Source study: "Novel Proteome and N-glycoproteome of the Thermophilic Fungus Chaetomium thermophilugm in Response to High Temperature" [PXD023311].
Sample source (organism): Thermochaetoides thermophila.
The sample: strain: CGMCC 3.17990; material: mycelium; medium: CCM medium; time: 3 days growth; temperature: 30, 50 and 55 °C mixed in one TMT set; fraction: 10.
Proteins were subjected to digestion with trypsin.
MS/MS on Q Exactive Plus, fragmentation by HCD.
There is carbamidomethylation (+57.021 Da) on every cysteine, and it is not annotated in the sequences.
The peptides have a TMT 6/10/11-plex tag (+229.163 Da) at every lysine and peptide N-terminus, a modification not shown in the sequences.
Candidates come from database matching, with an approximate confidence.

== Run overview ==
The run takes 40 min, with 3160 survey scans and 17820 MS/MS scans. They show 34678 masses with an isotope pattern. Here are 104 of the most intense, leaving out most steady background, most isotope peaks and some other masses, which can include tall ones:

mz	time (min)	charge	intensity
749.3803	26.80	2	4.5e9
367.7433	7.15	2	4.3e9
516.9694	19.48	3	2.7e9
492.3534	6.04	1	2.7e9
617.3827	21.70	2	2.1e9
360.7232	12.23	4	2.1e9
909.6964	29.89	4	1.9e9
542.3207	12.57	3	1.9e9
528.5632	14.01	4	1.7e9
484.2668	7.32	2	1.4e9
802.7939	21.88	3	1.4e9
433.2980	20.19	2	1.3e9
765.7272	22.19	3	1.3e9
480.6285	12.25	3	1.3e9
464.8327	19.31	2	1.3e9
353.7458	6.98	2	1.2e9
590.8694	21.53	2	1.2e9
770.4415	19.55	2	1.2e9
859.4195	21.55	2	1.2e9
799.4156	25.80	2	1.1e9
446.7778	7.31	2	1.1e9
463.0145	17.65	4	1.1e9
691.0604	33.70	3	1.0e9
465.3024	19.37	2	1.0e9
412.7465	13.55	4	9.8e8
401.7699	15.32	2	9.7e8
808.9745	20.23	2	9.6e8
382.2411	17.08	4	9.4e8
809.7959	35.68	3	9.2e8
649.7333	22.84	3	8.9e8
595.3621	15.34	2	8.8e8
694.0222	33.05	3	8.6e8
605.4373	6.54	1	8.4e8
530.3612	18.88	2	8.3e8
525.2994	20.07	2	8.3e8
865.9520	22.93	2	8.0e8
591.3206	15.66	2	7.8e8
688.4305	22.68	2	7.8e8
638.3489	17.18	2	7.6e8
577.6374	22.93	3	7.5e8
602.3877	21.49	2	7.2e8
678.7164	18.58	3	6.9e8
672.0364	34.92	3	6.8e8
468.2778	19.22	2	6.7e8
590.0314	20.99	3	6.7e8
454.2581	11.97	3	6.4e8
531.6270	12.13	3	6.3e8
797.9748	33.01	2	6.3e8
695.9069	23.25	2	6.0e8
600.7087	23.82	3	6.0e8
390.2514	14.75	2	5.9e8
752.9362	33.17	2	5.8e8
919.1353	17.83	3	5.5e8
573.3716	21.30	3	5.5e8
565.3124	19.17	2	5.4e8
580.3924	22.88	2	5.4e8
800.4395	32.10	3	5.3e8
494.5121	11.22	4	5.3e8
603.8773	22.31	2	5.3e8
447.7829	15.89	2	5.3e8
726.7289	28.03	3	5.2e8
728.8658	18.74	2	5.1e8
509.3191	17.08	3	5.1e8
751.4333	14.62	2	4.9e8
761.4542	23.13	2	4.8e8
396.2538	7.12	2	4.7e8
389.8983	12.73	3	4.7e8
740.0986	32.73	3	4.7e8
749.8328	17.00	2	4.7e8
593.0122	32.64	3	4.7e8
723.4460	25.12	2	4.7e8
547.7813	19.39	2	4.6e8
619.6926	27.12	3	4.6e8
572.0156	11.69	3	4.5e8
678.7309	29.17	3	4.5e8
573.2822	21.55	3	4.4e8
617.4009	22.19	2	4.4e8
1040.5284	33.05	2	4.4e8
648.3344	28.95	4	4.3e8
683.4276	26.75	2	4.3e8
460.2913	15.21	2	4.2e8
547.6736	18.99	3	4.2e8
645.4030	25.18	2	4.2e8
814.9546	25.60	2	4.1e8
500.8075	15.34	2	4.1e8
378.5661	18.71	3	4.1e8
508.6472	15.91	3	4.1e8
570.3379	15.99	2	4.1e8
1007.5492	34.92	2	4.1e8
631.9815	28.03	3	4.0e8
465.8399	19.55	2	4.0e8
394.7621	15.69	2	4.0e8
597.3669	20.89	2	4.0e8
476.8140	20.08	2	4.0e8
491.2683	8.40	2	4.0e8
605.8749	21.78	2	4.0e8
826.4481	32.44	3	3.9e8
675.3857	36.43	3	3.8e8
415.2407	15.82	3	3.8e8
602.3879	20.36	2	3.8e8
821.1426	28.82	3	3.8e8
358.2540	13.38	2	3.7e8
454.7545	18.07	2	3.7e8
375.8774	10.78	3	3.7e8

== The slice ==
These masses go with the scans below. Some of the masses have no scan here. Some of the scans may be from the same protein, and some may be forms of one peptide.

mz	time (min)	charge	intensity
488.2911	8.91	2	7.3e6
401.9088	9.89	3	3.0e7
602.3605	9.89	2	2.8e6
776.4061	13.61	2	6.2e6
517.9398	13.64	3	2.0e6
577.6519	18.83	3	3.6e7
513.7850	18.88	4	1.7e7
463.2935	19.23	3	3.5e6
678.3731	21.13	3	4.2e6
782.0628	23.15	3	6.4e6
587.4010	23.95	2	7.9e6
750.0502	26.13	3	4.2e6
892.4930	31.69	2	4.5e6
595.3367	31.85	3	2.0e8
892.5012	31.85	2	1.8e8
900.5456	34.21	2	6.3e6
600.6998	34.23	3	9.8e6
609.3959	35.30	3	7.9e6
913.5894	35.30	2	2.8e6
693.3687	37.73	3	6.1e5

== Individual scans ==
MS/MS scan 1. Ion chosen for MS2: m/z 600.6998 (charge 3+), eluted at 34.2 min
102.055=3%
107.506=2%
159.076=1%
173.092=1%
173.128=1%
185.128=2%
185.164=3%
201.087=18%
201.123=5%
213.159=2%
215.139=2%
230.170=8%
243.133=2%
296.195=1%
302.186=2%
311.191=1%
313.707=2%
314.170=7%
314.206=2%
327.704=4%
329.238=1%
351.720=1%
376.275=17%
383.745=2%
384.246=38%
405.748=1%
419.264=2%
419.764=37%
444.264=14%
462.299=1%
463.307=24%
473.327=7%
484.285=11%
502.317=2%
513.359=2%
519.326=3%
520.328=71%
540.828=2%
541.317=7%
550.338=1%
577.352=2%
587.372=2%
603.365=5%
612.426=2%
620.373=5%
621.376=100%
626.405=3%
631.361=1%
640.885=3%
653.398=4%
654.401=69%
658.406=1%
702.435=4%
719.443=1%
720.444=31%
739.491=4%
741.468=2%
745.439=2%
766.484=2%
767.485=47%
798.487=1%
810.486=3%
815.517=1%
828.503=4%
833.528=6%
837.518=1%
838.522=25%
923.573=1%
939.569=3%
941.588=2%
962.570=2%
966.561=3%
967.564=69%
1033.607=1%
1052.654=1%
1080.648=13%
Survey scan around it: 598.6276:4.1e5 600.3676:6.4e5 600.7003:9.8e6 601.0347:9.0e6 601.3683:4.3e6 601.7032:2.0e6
Peak annotations: 102.055 (imm(E)) | 159.076 (int TG) | 173.092 (int AE-28) | 173.128 (int VT-28) | 185.128 (int IA) | 185.164 (int LV-28) | 201.087 (int AE) | 201.123 (int VT) | 213.159 (int LV) | 215.139 (int EL-28) | 230.170 (cleaved tag) | 243.133 (int EL) | 296.195 (int LVT-18) | 302.186 (y4-18^2) | 311.191 (y4^2) | 314.170 (int IAE) | 314.206 (int LVT) | 329.238 (b1) | 351.720 (y5-18^2) | 376.275 (y1) | 444.264 (b2) | 463.307 (y2) | 502.317 (y3-18) | 520.328 (y3) | 541.317 (b3) | 603.365 (y4-18) | 621.376 (y4) | 626.405 (a4) | 654.401 (b4) | 702.435 (y5-18) | 720.444 (y5) | 739.491 (a5) | 767.485 (b5) | 815.517 (y6-18) | 833.528 (y6) | 838.522 (b6) | 939.569 (a7) | 962.570 (y7) | 967.564 (b7) | 1033.607 (y8) | 1052.654 (a8) | 1080.648 (b8)
Matches:
#1 VDPLIAELVTGSK [confident]
Probably mixed in: LAVVESLLSANPK (3+, m/z 600.37): 473.327 (y2) | 513.359 (b3) | 587.372 (y3) | 612.426 (b4) | 658.406 (y4) | 741.468 (b5) | 745.439 (y5) | 828.503 (b6) | 941.588 (b7)

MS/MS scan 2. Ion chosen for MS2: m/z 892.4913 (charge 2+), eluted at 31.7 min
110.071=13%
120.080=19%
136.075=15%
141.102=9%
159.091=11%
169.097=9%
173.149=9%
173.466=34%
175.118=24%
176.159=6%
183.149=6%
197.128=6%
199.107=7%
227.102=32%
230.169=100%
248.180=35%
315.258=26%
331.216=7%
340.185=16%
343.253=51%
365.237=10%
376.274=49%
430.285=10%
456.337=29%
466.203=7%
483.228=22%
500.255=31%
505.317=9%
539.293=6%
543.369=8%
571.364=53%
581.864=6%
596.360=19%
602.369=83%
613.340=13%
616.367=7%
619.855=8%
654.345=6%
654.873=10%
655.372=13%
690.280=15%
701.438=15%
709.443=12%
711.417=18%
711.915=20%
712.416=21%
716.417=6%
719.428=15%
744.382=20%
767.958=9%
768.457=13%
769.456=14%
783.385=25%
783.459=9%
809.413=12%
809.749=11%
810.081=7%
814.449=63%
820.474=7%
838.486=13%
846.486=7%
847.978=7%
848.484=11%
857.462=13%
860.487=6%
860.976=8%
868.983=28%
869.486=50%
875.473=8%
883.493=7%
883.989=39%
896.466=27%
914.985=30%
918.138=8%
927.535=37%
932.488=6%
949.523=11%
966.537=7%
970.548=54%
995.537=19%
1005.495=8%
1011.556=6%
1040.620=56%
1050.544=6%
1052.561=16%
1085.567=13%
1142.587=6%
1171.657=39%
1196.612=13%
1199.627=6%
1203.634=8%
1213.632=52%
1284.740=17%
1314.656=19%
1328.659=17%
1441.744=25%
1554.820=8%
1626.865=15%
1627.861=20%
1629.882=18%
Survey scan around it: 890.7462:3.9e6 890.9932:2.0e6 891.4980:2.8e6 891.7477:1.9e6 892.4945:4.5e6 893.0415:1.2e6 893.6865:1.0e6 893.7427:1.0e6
Peak annotations: 175.118 (y1) | 230.169 (cleaved tag) | 315.258 (a1) | 343.253 (b1) | 456.337 (b2) | 483.228 (y4-17) | 500.255 (y4) | 543.369 (a3) | 571.364 (b3) | 613.340 (y5) | 744.382 (y6) | 814.449 (b5) | 857.462 (y7) | 883.493 (parent-18^2) | 883.989 (parent-17^2) | 927.535 (b6) | 970.548 (y8) | 1040.620 (b7) | 1085.567 (y9) | 1171.657 (b8) | 1196.612 (y10-17) | 1213.632 (y10) | 1284.740 (b9) | 1328.659 (y11) | 1441.744 (y12)
Matches:
#1 LLDQDLIMLPNNR [fairly confident]

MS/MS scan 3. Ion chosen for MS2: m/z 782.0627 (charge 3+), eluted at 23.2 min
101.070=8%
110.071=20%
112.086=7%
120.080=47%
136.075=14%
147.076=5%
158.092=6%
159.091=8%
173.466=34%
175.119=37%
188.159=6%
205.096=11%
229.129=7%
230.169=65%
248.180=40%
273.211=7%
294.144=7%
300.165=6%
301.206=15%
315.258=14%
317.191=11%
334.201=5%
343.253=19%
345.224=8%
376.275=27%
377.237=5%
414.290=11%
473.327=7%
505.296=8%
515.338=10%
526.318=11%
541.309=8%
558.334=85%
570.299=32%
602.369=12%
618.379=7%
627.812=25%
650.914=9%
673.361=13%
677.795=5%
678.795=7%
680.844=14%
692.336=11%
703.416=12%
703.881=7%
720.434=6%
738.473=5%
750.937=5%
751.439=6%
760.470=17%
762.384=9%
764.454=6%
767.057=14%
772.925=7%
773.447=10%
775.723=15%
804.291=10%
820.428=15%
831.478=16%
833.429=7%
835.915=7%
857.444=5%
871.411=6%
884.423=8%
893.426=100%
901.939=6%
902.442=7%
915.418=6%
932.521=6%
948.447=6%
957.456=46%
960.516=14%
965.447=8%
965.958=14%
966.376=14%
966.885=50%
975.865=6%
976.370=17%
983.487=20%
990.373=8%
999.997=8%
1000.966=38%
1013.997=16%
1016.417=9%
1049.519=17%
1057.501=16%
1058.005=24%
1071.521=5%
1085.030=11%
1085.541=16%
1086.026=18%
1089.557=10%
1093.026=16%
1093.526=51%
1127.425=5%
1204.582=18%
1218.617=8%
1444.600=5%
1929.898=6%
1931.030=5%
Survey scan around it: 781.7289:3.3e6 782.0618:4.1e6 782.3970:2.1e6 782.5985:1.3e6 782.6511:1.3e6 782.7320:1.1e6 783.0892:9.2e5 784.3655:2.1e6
Peak annotations: 101.070 (imm(Q)) | 112.086 (imm(R-17)) | 120.080 (imm(F)) | 136.075 (imm(Y)) | 158.092 (y1-17) | 175.119 (y1) | 229.129 (y2-17) | 230.169 (cleaved tag) | 300.165 (y3-17) | 315.258 (a1) | 317.191 (y3) | 343.253 (b1) | 414.290 (b2) | 515.338 (b3) | 541.309 (y5-17) | 558.334 (y5) | 570.299 (y9^2) | 602.369 (b4) | 627.812 (y10^2) | 673.361 (y6) | 680.844 (b10^2) | 692.336 (y11^2) | 703.416 (b5) | 762.384 (b11^2) | 775.723 (parent-18^3) | 820.428 (y7) | 831.478 (b6) | 835.915 (b12^2) | 871.411 (y14^2) | 884.423 (b13-18^2) | 893.426 (b13^2) | 932.521 (a7) | 948.447 (b14-18^2) | 957.456 (b14^2) | 960.516 (b7) | 965.447 (y16^2) | 983.487 (y8) | 1000.966 (y17^2) | 1013.997 (b15^2) | 1049.519 (b16^2) | 1085.030 (b17^2) | 1085.541 (b17^2 M+1) | 1089.557 (b8) | 1204.582 (b9) | 1929.898 (y16)
Matches:
#1 LATSTQEEDRYFDQIAAR picked at isotope +1 [confident]

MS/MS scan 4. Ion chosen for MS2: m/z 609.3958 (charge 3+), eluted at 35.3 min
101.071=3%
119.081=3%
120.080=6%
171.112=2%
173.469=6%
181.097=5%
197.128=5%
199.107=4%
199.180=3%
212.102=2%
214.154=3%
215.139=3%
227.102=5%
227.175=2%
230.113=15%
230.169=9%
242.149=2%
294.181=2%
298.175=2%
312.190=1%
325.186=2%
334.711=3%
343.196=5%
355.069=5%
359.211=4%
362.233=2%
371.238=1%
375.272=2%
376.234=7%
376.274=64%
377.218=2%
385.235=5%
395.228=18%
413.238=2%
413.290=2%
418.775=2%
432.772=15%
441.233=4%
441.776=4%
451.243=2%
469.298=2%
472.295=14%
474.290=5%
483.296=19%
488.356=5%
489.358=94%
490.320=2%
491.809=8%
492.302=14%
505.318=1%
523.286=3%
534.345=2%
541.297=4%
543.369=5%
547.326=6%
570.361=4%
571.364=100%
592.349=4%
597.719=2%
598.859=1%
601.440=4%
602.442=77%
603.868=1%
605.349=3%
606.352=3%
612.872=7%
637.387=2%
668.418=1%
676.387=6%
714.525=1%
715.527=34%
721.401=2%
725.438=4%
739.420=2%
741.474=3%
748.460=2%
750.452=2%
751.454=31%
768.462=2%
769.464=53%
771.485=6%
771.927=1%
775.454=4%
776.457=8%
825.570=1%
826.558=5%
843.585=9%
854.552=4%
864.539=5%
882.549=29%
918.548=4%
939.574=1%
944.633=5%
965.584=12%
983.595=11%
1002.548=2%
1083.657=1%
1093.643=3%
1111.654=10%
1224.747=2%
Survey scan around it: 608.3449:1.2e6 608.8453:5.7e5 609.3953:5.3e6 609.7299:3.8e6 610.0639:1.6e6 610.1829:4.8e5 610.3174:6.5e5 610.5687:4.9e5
Peak annotations: 101.071 (imm(Q)) | 171.112 (int PT-28) | 181.097 (int PT-18) | 197.128 (int VP) | 199.107 (int PT) | 199.180 (int LL-28) | 212.102 (int TQ-18) | 214.154 (int QL-28) | 215.139 (int TL) | 227.175 (int LL) | 230.113 (int TQ) | 230.169 (cleaved tag) | 242.149 (int QL) | 294.181 (int PTL-18) | 298.175 (int VPT) | 312.190 (int PTL) | 325.186 (int LTQ-18) | 343.196 (int LTQ) | 359.211 (b1) | 376.274 (y1) | 413.238 (int PTLT) | 472.295 (b2) | 489.358 (y2) | 541.297 (int PTLTQ) | 543.369 (a3) | 571.364 (b3) | 602.442 (y3) | 668.418 (b4) | 715.527 (y4) | 741.474 (a5) | 751.454 (b5-18) | 769.464 (b5) | 826.558 (y5-17) | 843.585 (y5) | 854.552 (a6) | 864.539 (b6-18) | 882.549 (b6) | 944.633 (y6) | 965.584 (b7-18) | 983.595 (b7) | 1083.657 (a8) | 1093.643 (b8-18) | 1111.654 (b8) | 1224.747 (b9)
Matches:
#1 ELVPTLTQLLIK [confident]

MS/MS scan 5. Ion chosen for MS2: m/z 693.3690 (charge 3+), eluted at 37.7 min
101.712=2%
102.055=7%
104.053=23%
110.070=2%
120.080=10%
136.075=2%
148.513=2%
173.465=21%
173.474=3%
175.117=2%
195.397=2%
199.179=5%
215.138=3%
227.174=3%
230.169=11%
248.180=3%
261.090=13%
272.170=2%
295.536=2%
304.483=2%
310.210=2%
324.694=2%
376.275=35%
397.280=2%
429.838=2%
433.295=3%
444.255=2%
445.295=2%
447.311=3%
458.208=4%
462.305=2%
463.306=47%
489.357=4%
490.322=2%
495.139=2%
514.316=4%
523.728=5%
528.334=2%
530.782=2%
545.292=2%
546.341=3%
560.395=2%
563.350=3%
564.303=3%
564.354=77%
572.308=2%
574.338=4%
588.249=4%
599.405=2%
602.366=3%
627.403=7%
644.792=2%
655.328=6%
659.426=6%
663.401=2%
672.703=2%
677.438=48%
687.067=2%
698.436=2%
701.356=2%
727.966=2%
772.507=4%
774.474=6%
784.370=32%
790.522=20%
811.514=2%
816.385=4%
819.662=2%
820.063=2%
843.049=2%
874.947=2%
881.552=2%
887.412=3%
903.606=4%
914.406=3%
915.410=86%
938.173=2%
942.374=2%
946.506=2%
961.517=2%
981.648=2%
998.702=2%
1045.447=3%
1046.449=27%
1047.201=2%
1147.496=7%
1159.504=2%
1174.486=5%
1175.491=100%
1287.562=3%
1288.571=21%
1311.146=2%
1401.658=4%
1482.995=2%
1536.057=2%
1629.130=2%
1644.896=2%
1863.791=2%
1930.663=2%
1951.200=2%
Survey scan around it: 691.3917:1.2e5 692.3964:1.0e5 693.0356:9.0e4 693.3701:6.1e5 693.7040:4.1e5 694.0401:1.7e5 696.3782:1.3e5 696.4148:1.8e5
Peak annotations: 102.055 (imm(E)) | 104.053 (imm(M)) | 120.080 (imm(F)) | 136.075 (imm(Y)) | 199.179 (int IL-28) | 215.138 (int LT) | 227.174 (int IL) | 230.169 (cleaved tag) | 261.090 (int EM) | 376.275 (y1) | 445.295 (y2-18) | 463.306 (y2) | 546.341 (y3-18) | 564.354 (y3) | 655.328 (b3) | 659.426 (y4-18) | 677.438 (y4) | 772.507 (y5-18) | 784.370 (b4) | 790.522 (y5) | 887.412 (a5) | 903.606 (y6) | 915.410 (b5) | 1046.449 (b6) | 1147.496 (a7) | 1175.491 (b7) | 1288.571 (b8) | 1401.658 (b9)
Matches:
#1 YFDEMMEILLTSK [confident]
Probably mixed in: GIGGIFFDDLDEQTAPR (3+, m/z 694.02): 175.117 (y1) | 272.170 (y2) | 444.255 (y4) | 514.316 (b4) | 627.403 (b5) | 701.356 (y6) | 774.474 (b6) | 816.385 (y7)

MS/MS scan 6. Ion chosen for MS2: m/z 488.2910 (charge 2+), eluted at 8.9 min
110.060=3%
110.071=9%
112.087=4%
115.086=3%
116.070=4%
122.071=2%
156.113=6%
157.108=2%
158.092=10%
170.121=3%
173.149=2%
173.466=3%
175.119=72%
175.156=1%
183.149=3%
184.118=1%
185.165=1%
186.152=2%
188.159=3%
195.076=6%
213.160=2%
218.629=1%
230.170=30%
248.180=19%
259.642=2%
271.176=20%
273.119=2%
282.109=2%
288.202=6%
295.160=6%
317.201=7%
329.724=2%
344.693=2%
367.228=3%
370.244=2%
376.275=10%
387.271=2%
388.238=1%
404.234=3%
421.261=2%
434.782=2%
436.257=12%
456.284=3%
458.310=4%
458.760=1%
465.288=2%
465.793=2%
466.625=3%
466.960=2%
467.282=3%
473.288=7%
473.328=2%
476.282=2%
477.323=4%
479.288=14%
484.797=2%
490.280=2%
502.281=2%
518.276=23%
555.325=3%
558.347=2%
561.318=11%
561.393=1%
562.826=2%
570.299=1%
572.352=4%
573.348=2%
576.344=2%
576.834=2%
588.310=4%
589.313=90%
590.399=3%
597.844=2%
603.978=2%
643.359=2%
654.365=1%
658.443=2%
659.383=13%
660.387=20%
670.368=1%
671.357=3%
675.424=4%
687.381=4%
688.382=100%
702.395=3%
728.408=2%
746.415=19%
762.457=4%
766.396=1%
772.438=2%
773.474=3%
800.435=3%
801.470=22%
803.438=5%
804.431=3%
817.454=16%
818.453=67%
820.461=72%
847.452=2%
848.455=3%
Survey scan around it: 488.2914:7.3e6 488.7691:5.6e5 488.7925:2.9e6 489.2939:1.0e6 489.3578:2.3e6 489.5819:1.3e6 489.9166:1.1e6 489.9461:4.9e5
Peak annotations: 112.087 (imm(R-17)) | 157.108 (y1-18) | 158.092 (y1-17) | 175.119 (y1) | 185.165 (int VI-28) | 213.160 (int VI) | 230.170 (cleaved tag) | 271.176 (y2-17) | 273.119 (int SNA) | 288.202 (y2) | 317.201 (b1) | 370.244 (y3-17) | 387.271 (y3) | 404.234 (b2) | 458.310 (y4) | 479.288 (parent-18^2) | 490.280 (a3) | 518.276 (b3) | 555.325 (y5-17) | 561.318 (a4) | 572.352 (y5) | 589.313 (b4) | 659.383 (y6) | 660.387 (a5) | 670.368 (b5-18) | 671.357 (b5-17) | 688.382 (b5) | 773.474 (a6) | 801.470 (b6)
Matches:
#1 SSNAVIR [confident]

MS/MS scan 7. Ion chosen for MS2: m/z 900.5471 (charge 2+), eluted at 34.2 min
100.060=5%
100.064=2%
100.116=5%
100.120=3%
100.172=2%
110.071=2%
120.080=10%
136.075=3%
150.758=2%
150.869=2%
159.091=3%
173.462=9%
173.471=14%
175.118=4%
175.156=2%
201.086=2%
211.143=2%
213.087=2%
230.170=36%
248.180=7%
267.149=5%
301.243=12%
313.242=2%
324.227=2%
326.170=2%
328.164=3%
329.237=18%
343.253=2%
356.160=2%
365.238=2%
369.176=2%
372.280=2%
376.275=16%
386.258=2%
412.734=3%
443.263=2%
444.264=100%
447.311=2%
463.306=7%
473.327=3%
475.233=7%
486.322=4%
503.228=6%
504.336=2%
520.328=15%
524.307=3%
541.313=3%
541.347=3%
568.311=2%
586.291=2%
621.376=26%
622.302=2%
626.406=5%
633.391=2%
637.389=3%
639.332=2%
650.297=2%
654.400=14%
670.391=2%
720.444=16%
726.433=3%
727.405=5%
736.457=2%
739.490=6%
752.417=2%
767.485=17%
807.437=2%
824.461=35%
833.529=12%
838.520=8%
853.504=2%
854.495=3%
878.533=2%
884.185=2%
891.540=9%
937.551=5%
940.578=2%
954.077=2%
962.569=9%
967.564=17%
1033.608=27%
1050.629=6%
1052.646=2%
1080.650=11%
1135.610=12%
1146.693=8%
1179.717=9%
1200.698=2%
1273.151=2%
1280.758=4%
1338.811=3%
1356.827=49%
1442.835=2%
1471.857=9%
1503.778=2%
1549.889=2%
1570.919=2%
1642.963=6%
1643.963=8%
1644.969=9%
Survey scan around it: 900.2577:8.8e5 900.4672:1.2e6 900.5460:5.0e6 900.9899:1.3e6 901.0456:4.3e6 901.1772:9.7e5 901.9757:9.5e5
The same neutral mass as scan 1, at another charge and at about the same time. Shared peaks include scan 1's y1, y2, y3, y4, y5, y6, y7 and y8.
Peak annotations: 201.086 (int AE) | 211.143 (int PL) | 213.087 (int DP) | 230.170 (cleaved tag) | 301.243 (a1) | 324.227 (int PLI) | 326.170 (int DPL) | 329.237 (b1) | 376.275 (y1) | 444.264 (b2) | 463.306 (y2) | 520.328 (y3) | 524.307 (int PLIAE) | 541.313 (b3) | 621.376 (y4) | 626.406 (a4) | 637.389 (int PLIAEL) | 654.400 (b4) | 720.444 (y5) | 739.490 (a5) | 767.485 (b5) | 833.529 (y6) | 838.520 (b6) | 891.540 (parent-18^2) | 962.569 (y7) | 967.564 (b7) | 1033.608 (y8) | 1080.650 (b8) | 1146.693 (y9) | 1179.717 (b9) | 1280.758 (b10) | 1338.811 (y11-18) | 1356.827 (y11) | 1471.857 (y12)
Matches:
#1 VDPLIAELVTGSK [confident]

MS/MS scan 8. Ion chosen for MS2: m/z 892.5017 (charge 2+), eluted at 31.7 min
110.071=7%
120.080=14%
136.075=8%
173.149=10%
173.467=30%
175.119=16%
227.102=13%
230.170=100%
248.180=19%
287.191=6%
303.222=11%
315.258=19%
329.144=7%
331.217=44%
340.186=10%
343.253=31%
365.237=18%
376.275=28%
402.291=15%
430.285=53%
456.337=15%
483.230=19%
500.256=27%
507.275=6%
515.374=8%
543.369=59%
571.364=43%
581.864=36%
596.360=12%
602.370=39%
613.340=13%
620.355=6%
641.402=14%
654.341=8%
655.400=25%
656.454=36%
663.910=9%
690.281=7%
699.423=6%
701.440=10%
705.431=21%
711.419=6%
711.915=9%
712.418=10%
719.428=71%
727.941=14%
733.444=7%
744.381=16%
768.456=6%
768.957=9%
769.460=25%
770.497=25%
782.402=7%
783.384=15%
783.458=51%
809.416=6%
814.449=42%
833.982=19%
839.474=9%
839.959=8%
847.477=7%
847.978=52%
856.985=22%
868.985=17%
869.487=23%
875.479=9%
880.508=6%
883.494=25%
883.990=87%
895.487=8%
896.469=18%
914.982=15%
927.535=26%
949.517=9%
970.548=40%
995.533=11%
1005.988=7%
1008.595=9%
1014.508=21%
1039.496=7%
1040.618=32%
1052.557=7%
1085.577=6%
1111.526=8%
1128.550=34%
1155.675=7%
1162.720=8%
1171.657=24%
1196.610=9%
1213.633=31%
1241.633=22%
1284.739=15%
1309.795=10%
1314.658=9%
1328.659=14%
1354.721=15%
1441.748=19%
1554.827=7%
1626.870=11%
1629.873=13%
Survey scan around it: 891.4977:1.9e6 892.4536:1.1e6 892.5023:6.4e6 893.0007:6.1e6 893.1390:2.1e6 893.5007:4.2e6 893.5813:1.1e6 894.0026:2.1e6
The same precursor as scan 2 and at about the same time. Shared peaks include scan 2's y4, y5, y6, y8, y9, y10, y11 and y12.
Peak annotations: 175.119 (y1) | 230.170 (cleaved tag) | 315.258 (a1) | 343.253 (b1) | 456.337 (b2) | 483.230 (y4-17) | 500.256 (y4) | 543.369 (a3) | 571.364 (b3) | 613.340 (y5) | 699.423 (b4) | 744.381 (y6) | 814.449 (b5) | 883.494 (parent-18^2) | 883.990 (parent-17^2) | 927.535 (b6) | 970.548 (y8) | 1040.618 (b7) | 1085.577 (y9) | 1171.657 (b8) | 1196.610 (y10-17) | 1213.633 (y10) | 1284.739 (b9) | 1328.659 (y11) | 1441.748 (y12)
Matches:
#1 LLDQDLIMLPNNR [confident]

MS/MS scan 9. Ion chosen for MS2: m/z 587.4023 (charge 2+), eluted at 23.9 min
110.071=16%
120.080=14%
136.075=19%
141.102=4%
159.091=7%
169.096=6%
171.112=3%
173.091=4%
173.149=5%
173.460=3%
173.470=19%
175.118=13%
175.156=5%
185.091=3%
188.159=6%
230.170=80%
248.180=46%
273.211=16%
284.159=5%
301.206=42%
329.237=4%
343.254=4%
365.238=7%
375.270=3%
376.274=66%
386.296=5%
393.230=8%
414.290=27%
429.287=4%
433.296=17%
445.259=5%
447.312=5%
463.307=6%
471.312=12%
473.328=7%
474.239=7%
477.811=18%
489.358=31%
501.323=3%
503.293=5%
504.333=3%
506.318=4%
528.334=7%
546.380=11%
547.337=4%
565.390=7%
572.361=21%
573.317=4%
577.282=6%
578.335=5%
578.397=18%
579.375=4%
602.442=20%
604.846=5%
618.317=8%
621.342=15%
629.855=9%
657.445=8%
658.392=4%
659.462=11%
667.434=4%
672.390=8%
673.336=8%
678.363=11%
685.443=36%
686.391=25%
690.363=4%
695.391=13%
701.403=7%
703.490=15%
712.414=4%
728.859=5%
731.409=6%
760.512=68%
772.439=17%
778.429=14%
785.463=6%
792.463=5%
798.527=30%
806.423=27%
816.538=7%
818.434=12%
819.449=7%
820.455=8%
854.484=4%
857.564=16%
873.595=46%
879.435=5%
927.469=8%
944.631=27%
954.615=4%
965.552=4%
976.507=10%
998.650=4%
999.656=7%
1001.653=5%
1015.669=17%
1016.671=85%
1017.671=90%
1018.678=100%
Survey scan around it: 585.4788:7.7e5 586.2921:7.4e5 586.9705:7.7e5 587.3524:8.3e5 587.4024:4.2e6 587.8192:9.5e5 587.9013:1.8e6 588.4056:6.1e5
Peak annotations: 230.170 (cleaved tag) | 273.211 (a1) | 301.206 (b1) | 376.274 (y1) | 386.296 (a2) | 414.290 (b2) | 471.312 (b3) | 489.358 (y2) | 572.361 (b4) | 578.397 (parent-18^2) | 602.442 (y3) | 657.445 (a5) | 667.434 (b5-18) | 685.443 (b5) | 703.490 (y4) | 760.512 (y5) | 798.527 (b6) | 873.595 (y6)
Matches:
#1 ALGTLIK [confident]

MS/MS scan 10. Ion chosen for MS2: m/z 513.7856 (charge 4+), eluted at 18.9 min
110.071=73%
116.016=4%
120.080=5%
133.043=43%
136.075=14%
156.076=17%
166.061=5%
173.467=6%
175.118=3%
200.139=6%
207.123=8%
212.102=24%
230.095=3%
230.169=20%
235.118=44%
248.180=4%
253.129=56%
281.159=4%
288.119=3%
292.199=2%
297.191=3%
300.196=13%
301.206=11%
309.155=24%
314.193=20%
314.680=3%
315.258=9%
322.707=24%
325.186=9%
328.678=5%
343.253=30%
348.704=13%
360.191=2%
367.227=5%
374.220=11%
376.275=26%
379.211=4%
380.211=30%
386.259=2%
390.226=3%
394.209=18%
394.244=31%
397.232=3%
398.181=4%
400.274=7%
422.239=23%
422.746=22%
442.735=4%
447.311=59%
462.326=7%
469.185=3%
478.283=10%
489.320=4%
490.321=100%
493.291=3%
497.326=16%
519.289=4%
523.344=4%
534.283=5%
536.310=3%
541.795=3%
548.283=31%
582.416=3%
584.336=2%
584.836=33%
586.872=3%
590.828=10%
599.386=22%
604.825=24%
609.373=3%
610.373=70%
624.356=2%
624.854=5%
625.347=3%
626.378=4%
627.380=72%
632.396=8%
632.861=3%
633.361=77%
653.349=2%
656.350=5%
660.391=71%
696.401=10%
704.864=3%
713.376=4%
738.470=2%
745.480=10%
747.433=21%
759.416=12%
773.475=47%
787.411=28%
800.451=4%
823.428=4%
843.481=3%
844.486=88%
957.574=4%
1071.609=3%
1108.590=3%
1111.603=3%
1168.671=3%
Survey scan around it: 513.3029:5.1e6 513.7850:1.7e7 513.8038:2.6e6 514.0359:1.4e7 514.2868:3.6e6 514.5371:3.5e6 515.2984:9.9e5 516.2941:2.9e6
Peak annotations: 110.071 (imm(H)) | 120.080 (imm(F)) | 133.043 (imm(C(cam))) | 136.075 (imm(Y)) | 207.123 (int PH-28) | 212.102 (int PN) | 230.169 (cleaved tag) | 235.118 (int PH) | 309.155 (int PPN) | 314.193 (b3^2) | 315.258 (a1) | 325.186 (int PNI) | 343.253 (b1) | 374.220 (y4^2) | 376.275 (y1) | 390.226 (y8^3) | 394.209 (b4^2) | 398.181 (int PHY) | 422.239 (int PPNI) | 422.746 (y5^2) | 442.735 (b5^2) | 447.311 (y2) | 462.326 (a2) | 469.185 (int CPPN) | 490.321 (b2) | 519.289 (int PPNIP) | 536.310 (y7^2) | 548.283 (b7^2) | 584.836 (y8^2) | 599.386 (a3) | 604.825 (b8^2) | 609.373 (b3-18) | 610.373 (y3) | 624.854 (y9-17^2) | 627.380 (b3) | 633.361 (y9^2) | 653.349 (b9^2) | 656.350 (int PPNIPH) | 704.864 (y10-17^2) | 713.376 (y10^2) | 747.433 (y4) | 759.416 (a4) | 787.411 (b4) | 844.486 (y5) | 957.574 (y6) | 1071.609 (y7) | 1168.671 (y8)
Matches:
#1 IFHCPPNIPHYAK [confident]

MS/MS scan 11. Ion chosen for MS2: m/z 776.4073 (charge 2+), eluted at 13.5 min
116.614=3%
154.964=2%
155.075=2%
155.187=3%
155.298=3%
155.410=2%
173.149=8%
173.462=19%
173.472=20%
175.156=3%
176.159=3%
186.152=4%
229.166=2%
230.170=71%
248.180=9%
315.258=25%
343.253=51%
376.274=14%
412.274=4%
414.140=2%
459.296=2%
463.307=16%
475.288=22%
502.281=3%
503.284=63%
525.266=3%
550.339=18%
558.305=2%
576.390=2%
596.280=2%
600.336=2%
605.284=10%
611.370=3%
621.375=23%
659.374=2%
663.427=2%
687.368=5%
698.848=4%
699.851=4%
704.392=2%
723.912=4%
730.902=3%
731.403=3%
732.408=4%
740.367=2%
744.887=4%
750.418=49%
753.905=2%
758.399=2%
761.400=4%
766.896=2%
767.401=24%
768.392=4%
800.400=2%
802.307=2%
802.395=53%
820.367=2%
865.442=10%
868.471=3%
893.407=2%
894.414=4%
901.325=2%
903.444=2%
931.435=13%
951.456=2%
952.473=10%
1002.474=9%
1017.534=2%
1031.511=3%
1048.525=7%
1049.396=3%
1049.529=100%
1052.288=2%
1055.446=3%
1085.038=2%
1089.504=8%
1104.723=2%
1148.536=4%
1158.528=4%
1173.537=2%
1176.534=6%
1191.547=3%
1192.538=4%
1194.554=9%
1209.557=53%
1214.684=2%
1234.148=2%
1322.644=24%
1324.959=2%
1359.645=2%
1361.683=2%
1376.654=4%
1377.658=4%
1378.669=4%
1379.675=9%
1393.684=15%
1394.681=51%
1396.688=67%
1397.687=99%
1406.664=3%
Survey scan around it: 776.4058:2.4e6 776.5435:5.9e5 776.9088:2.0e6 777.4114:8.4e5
Peak annotations: 230.170 (cleaved tag) | 315.258 (a1) | 343.253 (b1) | 376.274 (y1) | 463.307 (y2) | 475.288 (a2) | 503.284 (b2) | 525.266 (y8^2) | 550.339 (y3) | 596.280 (y9-18^2) | 600.336 (b3) | 605.284 (y9^2) | 621.375 (y4) | 659.374 (a4) | 687.368 (b4) | 732.408 (y5-18) | 750.418 (y5) | 767.401 (parent-18^2) | 802.395 (b5) | 865.442 (y6) | 903.444 (a6) | 931.435 (b6) | 952.473 (y7) | 1002.474 (b7) | 1031.511 (y8-18) | 1049.529 (y8) | 1089.504 (b8) | 1148.536 (a9) | 1158.528 (b9-18) | 1176.534 (b9) | 1191.547 (y9-18) | 1192.538 (y9-17) | 1209.557 (y9)
Matches:
#1 LCPSDEASSK [confident]

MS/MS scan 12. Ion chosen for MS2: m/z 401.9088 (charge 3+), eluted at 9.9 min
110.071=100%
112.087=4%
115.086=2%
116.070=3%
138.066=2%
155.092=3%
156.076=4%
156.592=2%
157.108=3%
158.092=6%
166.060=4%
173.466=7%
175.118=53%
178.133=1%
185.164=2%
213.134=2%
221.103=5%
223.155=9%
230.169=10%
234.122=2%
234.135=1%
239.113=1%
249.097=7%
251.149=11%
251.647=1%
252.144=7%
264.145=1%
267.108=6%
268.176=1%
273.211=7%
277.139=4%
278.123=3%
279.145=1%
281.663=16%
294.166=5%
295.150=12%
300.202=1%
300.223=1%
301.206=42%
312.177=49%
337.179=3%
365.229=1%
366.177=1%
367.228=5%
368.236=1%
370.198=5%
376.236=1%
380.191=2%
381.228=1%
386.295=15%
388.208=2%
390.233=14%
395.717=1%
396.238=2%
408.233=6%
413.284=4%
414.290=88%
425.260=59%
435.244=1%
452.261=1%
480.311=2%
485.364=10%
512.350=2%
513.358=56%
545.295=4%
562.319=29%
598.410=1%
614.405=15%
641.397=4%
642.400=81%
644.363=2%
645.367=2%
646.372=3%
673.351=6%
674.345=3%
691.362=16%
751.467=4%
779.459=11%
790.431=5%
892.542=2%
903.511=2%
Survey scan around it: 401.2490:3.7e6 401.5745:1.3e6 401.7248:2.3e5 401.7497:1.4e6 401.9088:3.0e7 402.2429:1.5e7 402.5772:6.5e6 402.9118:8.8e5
Peak annotations: 110.071 (imm(H)) | 112.087 (imm(R-17)) | 156.592 (y2^2) | 157.108 (y1-18) | 158.092 (y1-17) | 175.118 (y1) | 213.134 (y3^2) | 223.155 (int HI-28) | 230.169 (cleaved tag) | 239.113 (int EH-28) | 249.097 (int EH-18) | 251.149 (int HI) | 267.108 (int EH) | 273.211 (a1) | 281.663 (y4^2) | 294.166 (y2-18) | 295.150 (y2-17) | 301.206 (b1) | 312.177 (y2) | 337.179 (y5-18^2) | 366.177 (int VEH) | 380.191 (int EHI) | 381.228 (b5-18^2) | 386.295 (a2) | 388.208 (int HIH) | 390.233 (b5^2) | 395.717 (y6^2) | 408.233 (y3-17) | 414.290 (b2) | 425.260 (y3) | 452.261 (y7^2) | 485.364 (a3) | 513.358 (b3) | 545.295 (y4-17) | 562.319 (y4) | 614.405 (a4) | 642.400 (b4) | 673.351 (y5-18) | 691.362 (y5) | 751.467 (a5) | 779.459 (b5) | 790.431 (y6) | 892.542 (b6) | 903.511 (y7)
Matches:
#1 ALVEHIHR [confident]

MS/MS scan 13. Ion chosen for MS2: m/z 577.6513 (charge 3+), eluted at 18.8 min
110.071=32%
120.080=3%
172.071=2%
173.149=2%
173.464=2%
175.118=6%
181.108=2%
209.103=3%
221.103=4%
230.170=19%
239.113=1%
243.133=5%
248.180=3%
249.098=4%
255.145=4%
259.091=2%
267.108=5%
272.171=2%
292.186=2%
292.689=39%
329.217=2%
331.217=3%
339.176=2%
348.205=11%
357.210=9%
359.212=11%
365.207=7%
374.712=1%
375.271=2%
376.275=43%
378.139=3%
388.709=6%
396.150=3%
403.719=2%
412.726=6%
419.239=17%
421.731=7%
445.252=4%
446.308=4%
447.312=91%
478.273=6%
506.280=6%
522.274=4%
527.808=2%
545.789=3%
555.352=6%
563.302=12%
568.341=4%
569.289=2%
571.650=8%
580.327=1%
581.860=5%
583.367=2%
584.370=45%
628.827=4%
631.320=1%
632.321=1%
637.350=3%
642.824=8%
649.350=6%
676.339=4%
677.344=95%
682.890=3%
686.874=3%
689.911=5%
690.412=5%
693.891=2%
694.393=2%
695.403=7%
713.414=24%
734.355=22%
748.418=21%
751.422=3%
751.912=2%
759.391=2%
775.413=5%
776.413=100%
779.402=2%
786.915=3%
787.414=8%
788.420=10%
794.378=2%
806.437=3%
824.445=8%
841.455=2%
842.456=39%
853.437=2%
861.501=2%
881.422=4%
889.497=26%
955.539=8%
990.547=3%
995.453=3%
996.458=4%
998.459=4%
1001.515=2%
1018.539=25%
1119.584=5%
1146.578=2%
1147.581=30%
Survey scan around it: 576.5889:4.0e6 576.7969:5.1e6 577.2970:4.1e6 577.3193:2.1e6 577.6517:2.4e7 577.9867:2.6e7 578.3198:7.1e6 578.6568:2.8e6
Peak annotations: 110.071 (imm(H)) | 120.080 (imm(F)) | 172.071 (int GN) | 181.108 (int HA-28) | 209.103 (int HA) | 230.170 (cleaved tag) | 239.113 (int EH-28) | 243.133 (int IE) | 249.098 (int EH-18) | 259.091 (int EE) | 267.108 (int EH) | 292.689 (y3^2) | 331.217 (a1) | 348.205 (y4-18^2) | 357.210 (y4^2) | 359.212 (b1) | 376.275 (y1) | 378.139 (int EEH-18) | 396.150 (int EEH) | 412.726 (y5-18^2) | 421.731 (y5^2) | 447.312 (y2) | 478.273 (y6^2) | 506.280 (b2) | 527.808 (y7^2) | 563.302 (b3) | 571.650 (parent-18^3) | 584.370 (y3) | 642.824 (b9^2) | 649.350 (a4) | 677.344 (b4) | 686.874 (y10^2) | 695.403 (y4-18) | 713.414 (y4) | 748.418 (a5) | 759.391 (b5-17) | 776.413 (b5) | 824.445 (y5-18) | 842.456 (y5) | 861.501 (a6) | 889.497 (b6) | 955.539 (y6) | 990.547 (a7) | 1001.515 (b7-17) | 1018.539 (b7) | 1119.584 (a8) | 1147.581 (b8)
Matches:
#1 EFGNVIEEHAK [confident]
Probably mixed in: EYPDFPR (2+, m/z 576.80): 175.118 (y1) | 272.171 (y2) | 419.239 (y3) | 522.274 (b2) | 631.320 (y5) | 734.355 (b4) | 794.378 (y6) | 881.422 (b5)

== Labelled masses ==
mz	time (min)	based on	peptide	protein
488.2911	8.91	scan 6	SSNAVIR	Ribosomal protein L19 (G0S9T3)
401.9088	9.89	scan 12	ALVEHIHR	Ribosomal protein L19 (G0S9T3)
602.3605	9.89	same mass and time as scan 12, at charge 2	ALVEHIHR	Ribosomal protein L19 (G0S9T3)
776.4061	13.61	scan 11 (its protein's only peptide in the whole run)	LCPSDEASSK	Putative phenylalanine protein (G0S396) (rests on one peptide)
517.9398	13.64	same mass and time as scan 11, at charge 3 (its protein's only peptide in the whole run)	LCPSDEASSK	Putative phenylalanine protein (G0S396) (rests on one peptide)
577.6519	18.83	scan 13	EFGNVIEEHAK	Methionine aminopeptidase (G0S2M9)
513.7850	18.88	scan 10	IFHCPPNIPHYAK	Methionine aminopeptidase (G0S2M9)
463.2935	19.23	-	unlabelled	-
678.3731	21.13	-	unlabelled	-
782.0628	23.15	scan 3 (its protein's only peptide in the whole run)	LATSTQEEDRYFDQIAAR picked at isotope +1	Protein FYV10 (G0S679) (rests on one peptide)
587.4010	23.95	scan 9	ALGTLIK	Ribosomal protein L19 (G0S9T3)
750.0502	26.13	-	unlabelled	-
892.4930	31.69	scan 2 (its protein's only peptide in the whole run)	LLDQDLIMLPNNR	Protein FYV10 (G0S679) (rests on one peptide)
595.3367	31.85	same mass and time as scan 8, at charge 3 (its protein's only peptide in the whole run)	LLDQDLIMLPNNR	Protein FYV10 (G0S679) (rests on one peptide)
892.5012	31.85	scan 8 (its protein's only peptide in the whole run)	LLDQDLIMLPNNR	Protein FYV10 (G0S679) (rests on one peptide)
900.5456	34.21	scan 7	VDPLIAELVTGSK	Ribosomal protein L19 (G0S9T3)
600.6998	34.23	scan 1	VDPLIAELVTGSK	Ribosomal protein L19 (G0S9T3)
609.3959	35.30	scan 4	ELVPTLTQLLIK	Ribosomal protein L19 (G0S9T3)
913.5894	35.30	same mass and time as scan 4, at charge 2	ELVPTLTQLLIK	Ribosomal protein L19 (G0S9T3)
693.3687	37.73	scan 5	YFDEMMEILLTSK	Ribosomal protein L19 (G0S9T3)

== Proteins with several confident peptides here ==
- Scans 1, 4, 5, 6, 7, 9 and 12: 6 peptides of Ribosomal protein L19 (CTHT_0047080, G0S9T3, Chaetomium thermophilum). These scans cover residues 319-325, 1359-1371, 1898-1909, 2350-2356, 2361-2373 and 2843-2850 of its 2898 residues.
- Scans 2, 3 and 8: 2 peptides of Protein FYV10 (CTHT_0025790, G0S679, Chaetomium thermophilum). These scans cover residues 85-102 and 394-406 of its 446 residues.
- Scans 10 and 13: 2 peptides of Methionine aminopeptidase (CTHT_0017810, G0S2M9, Chaetomium thermophilum). These scans cover residues 225-235 and 253-265 of its 352 residues.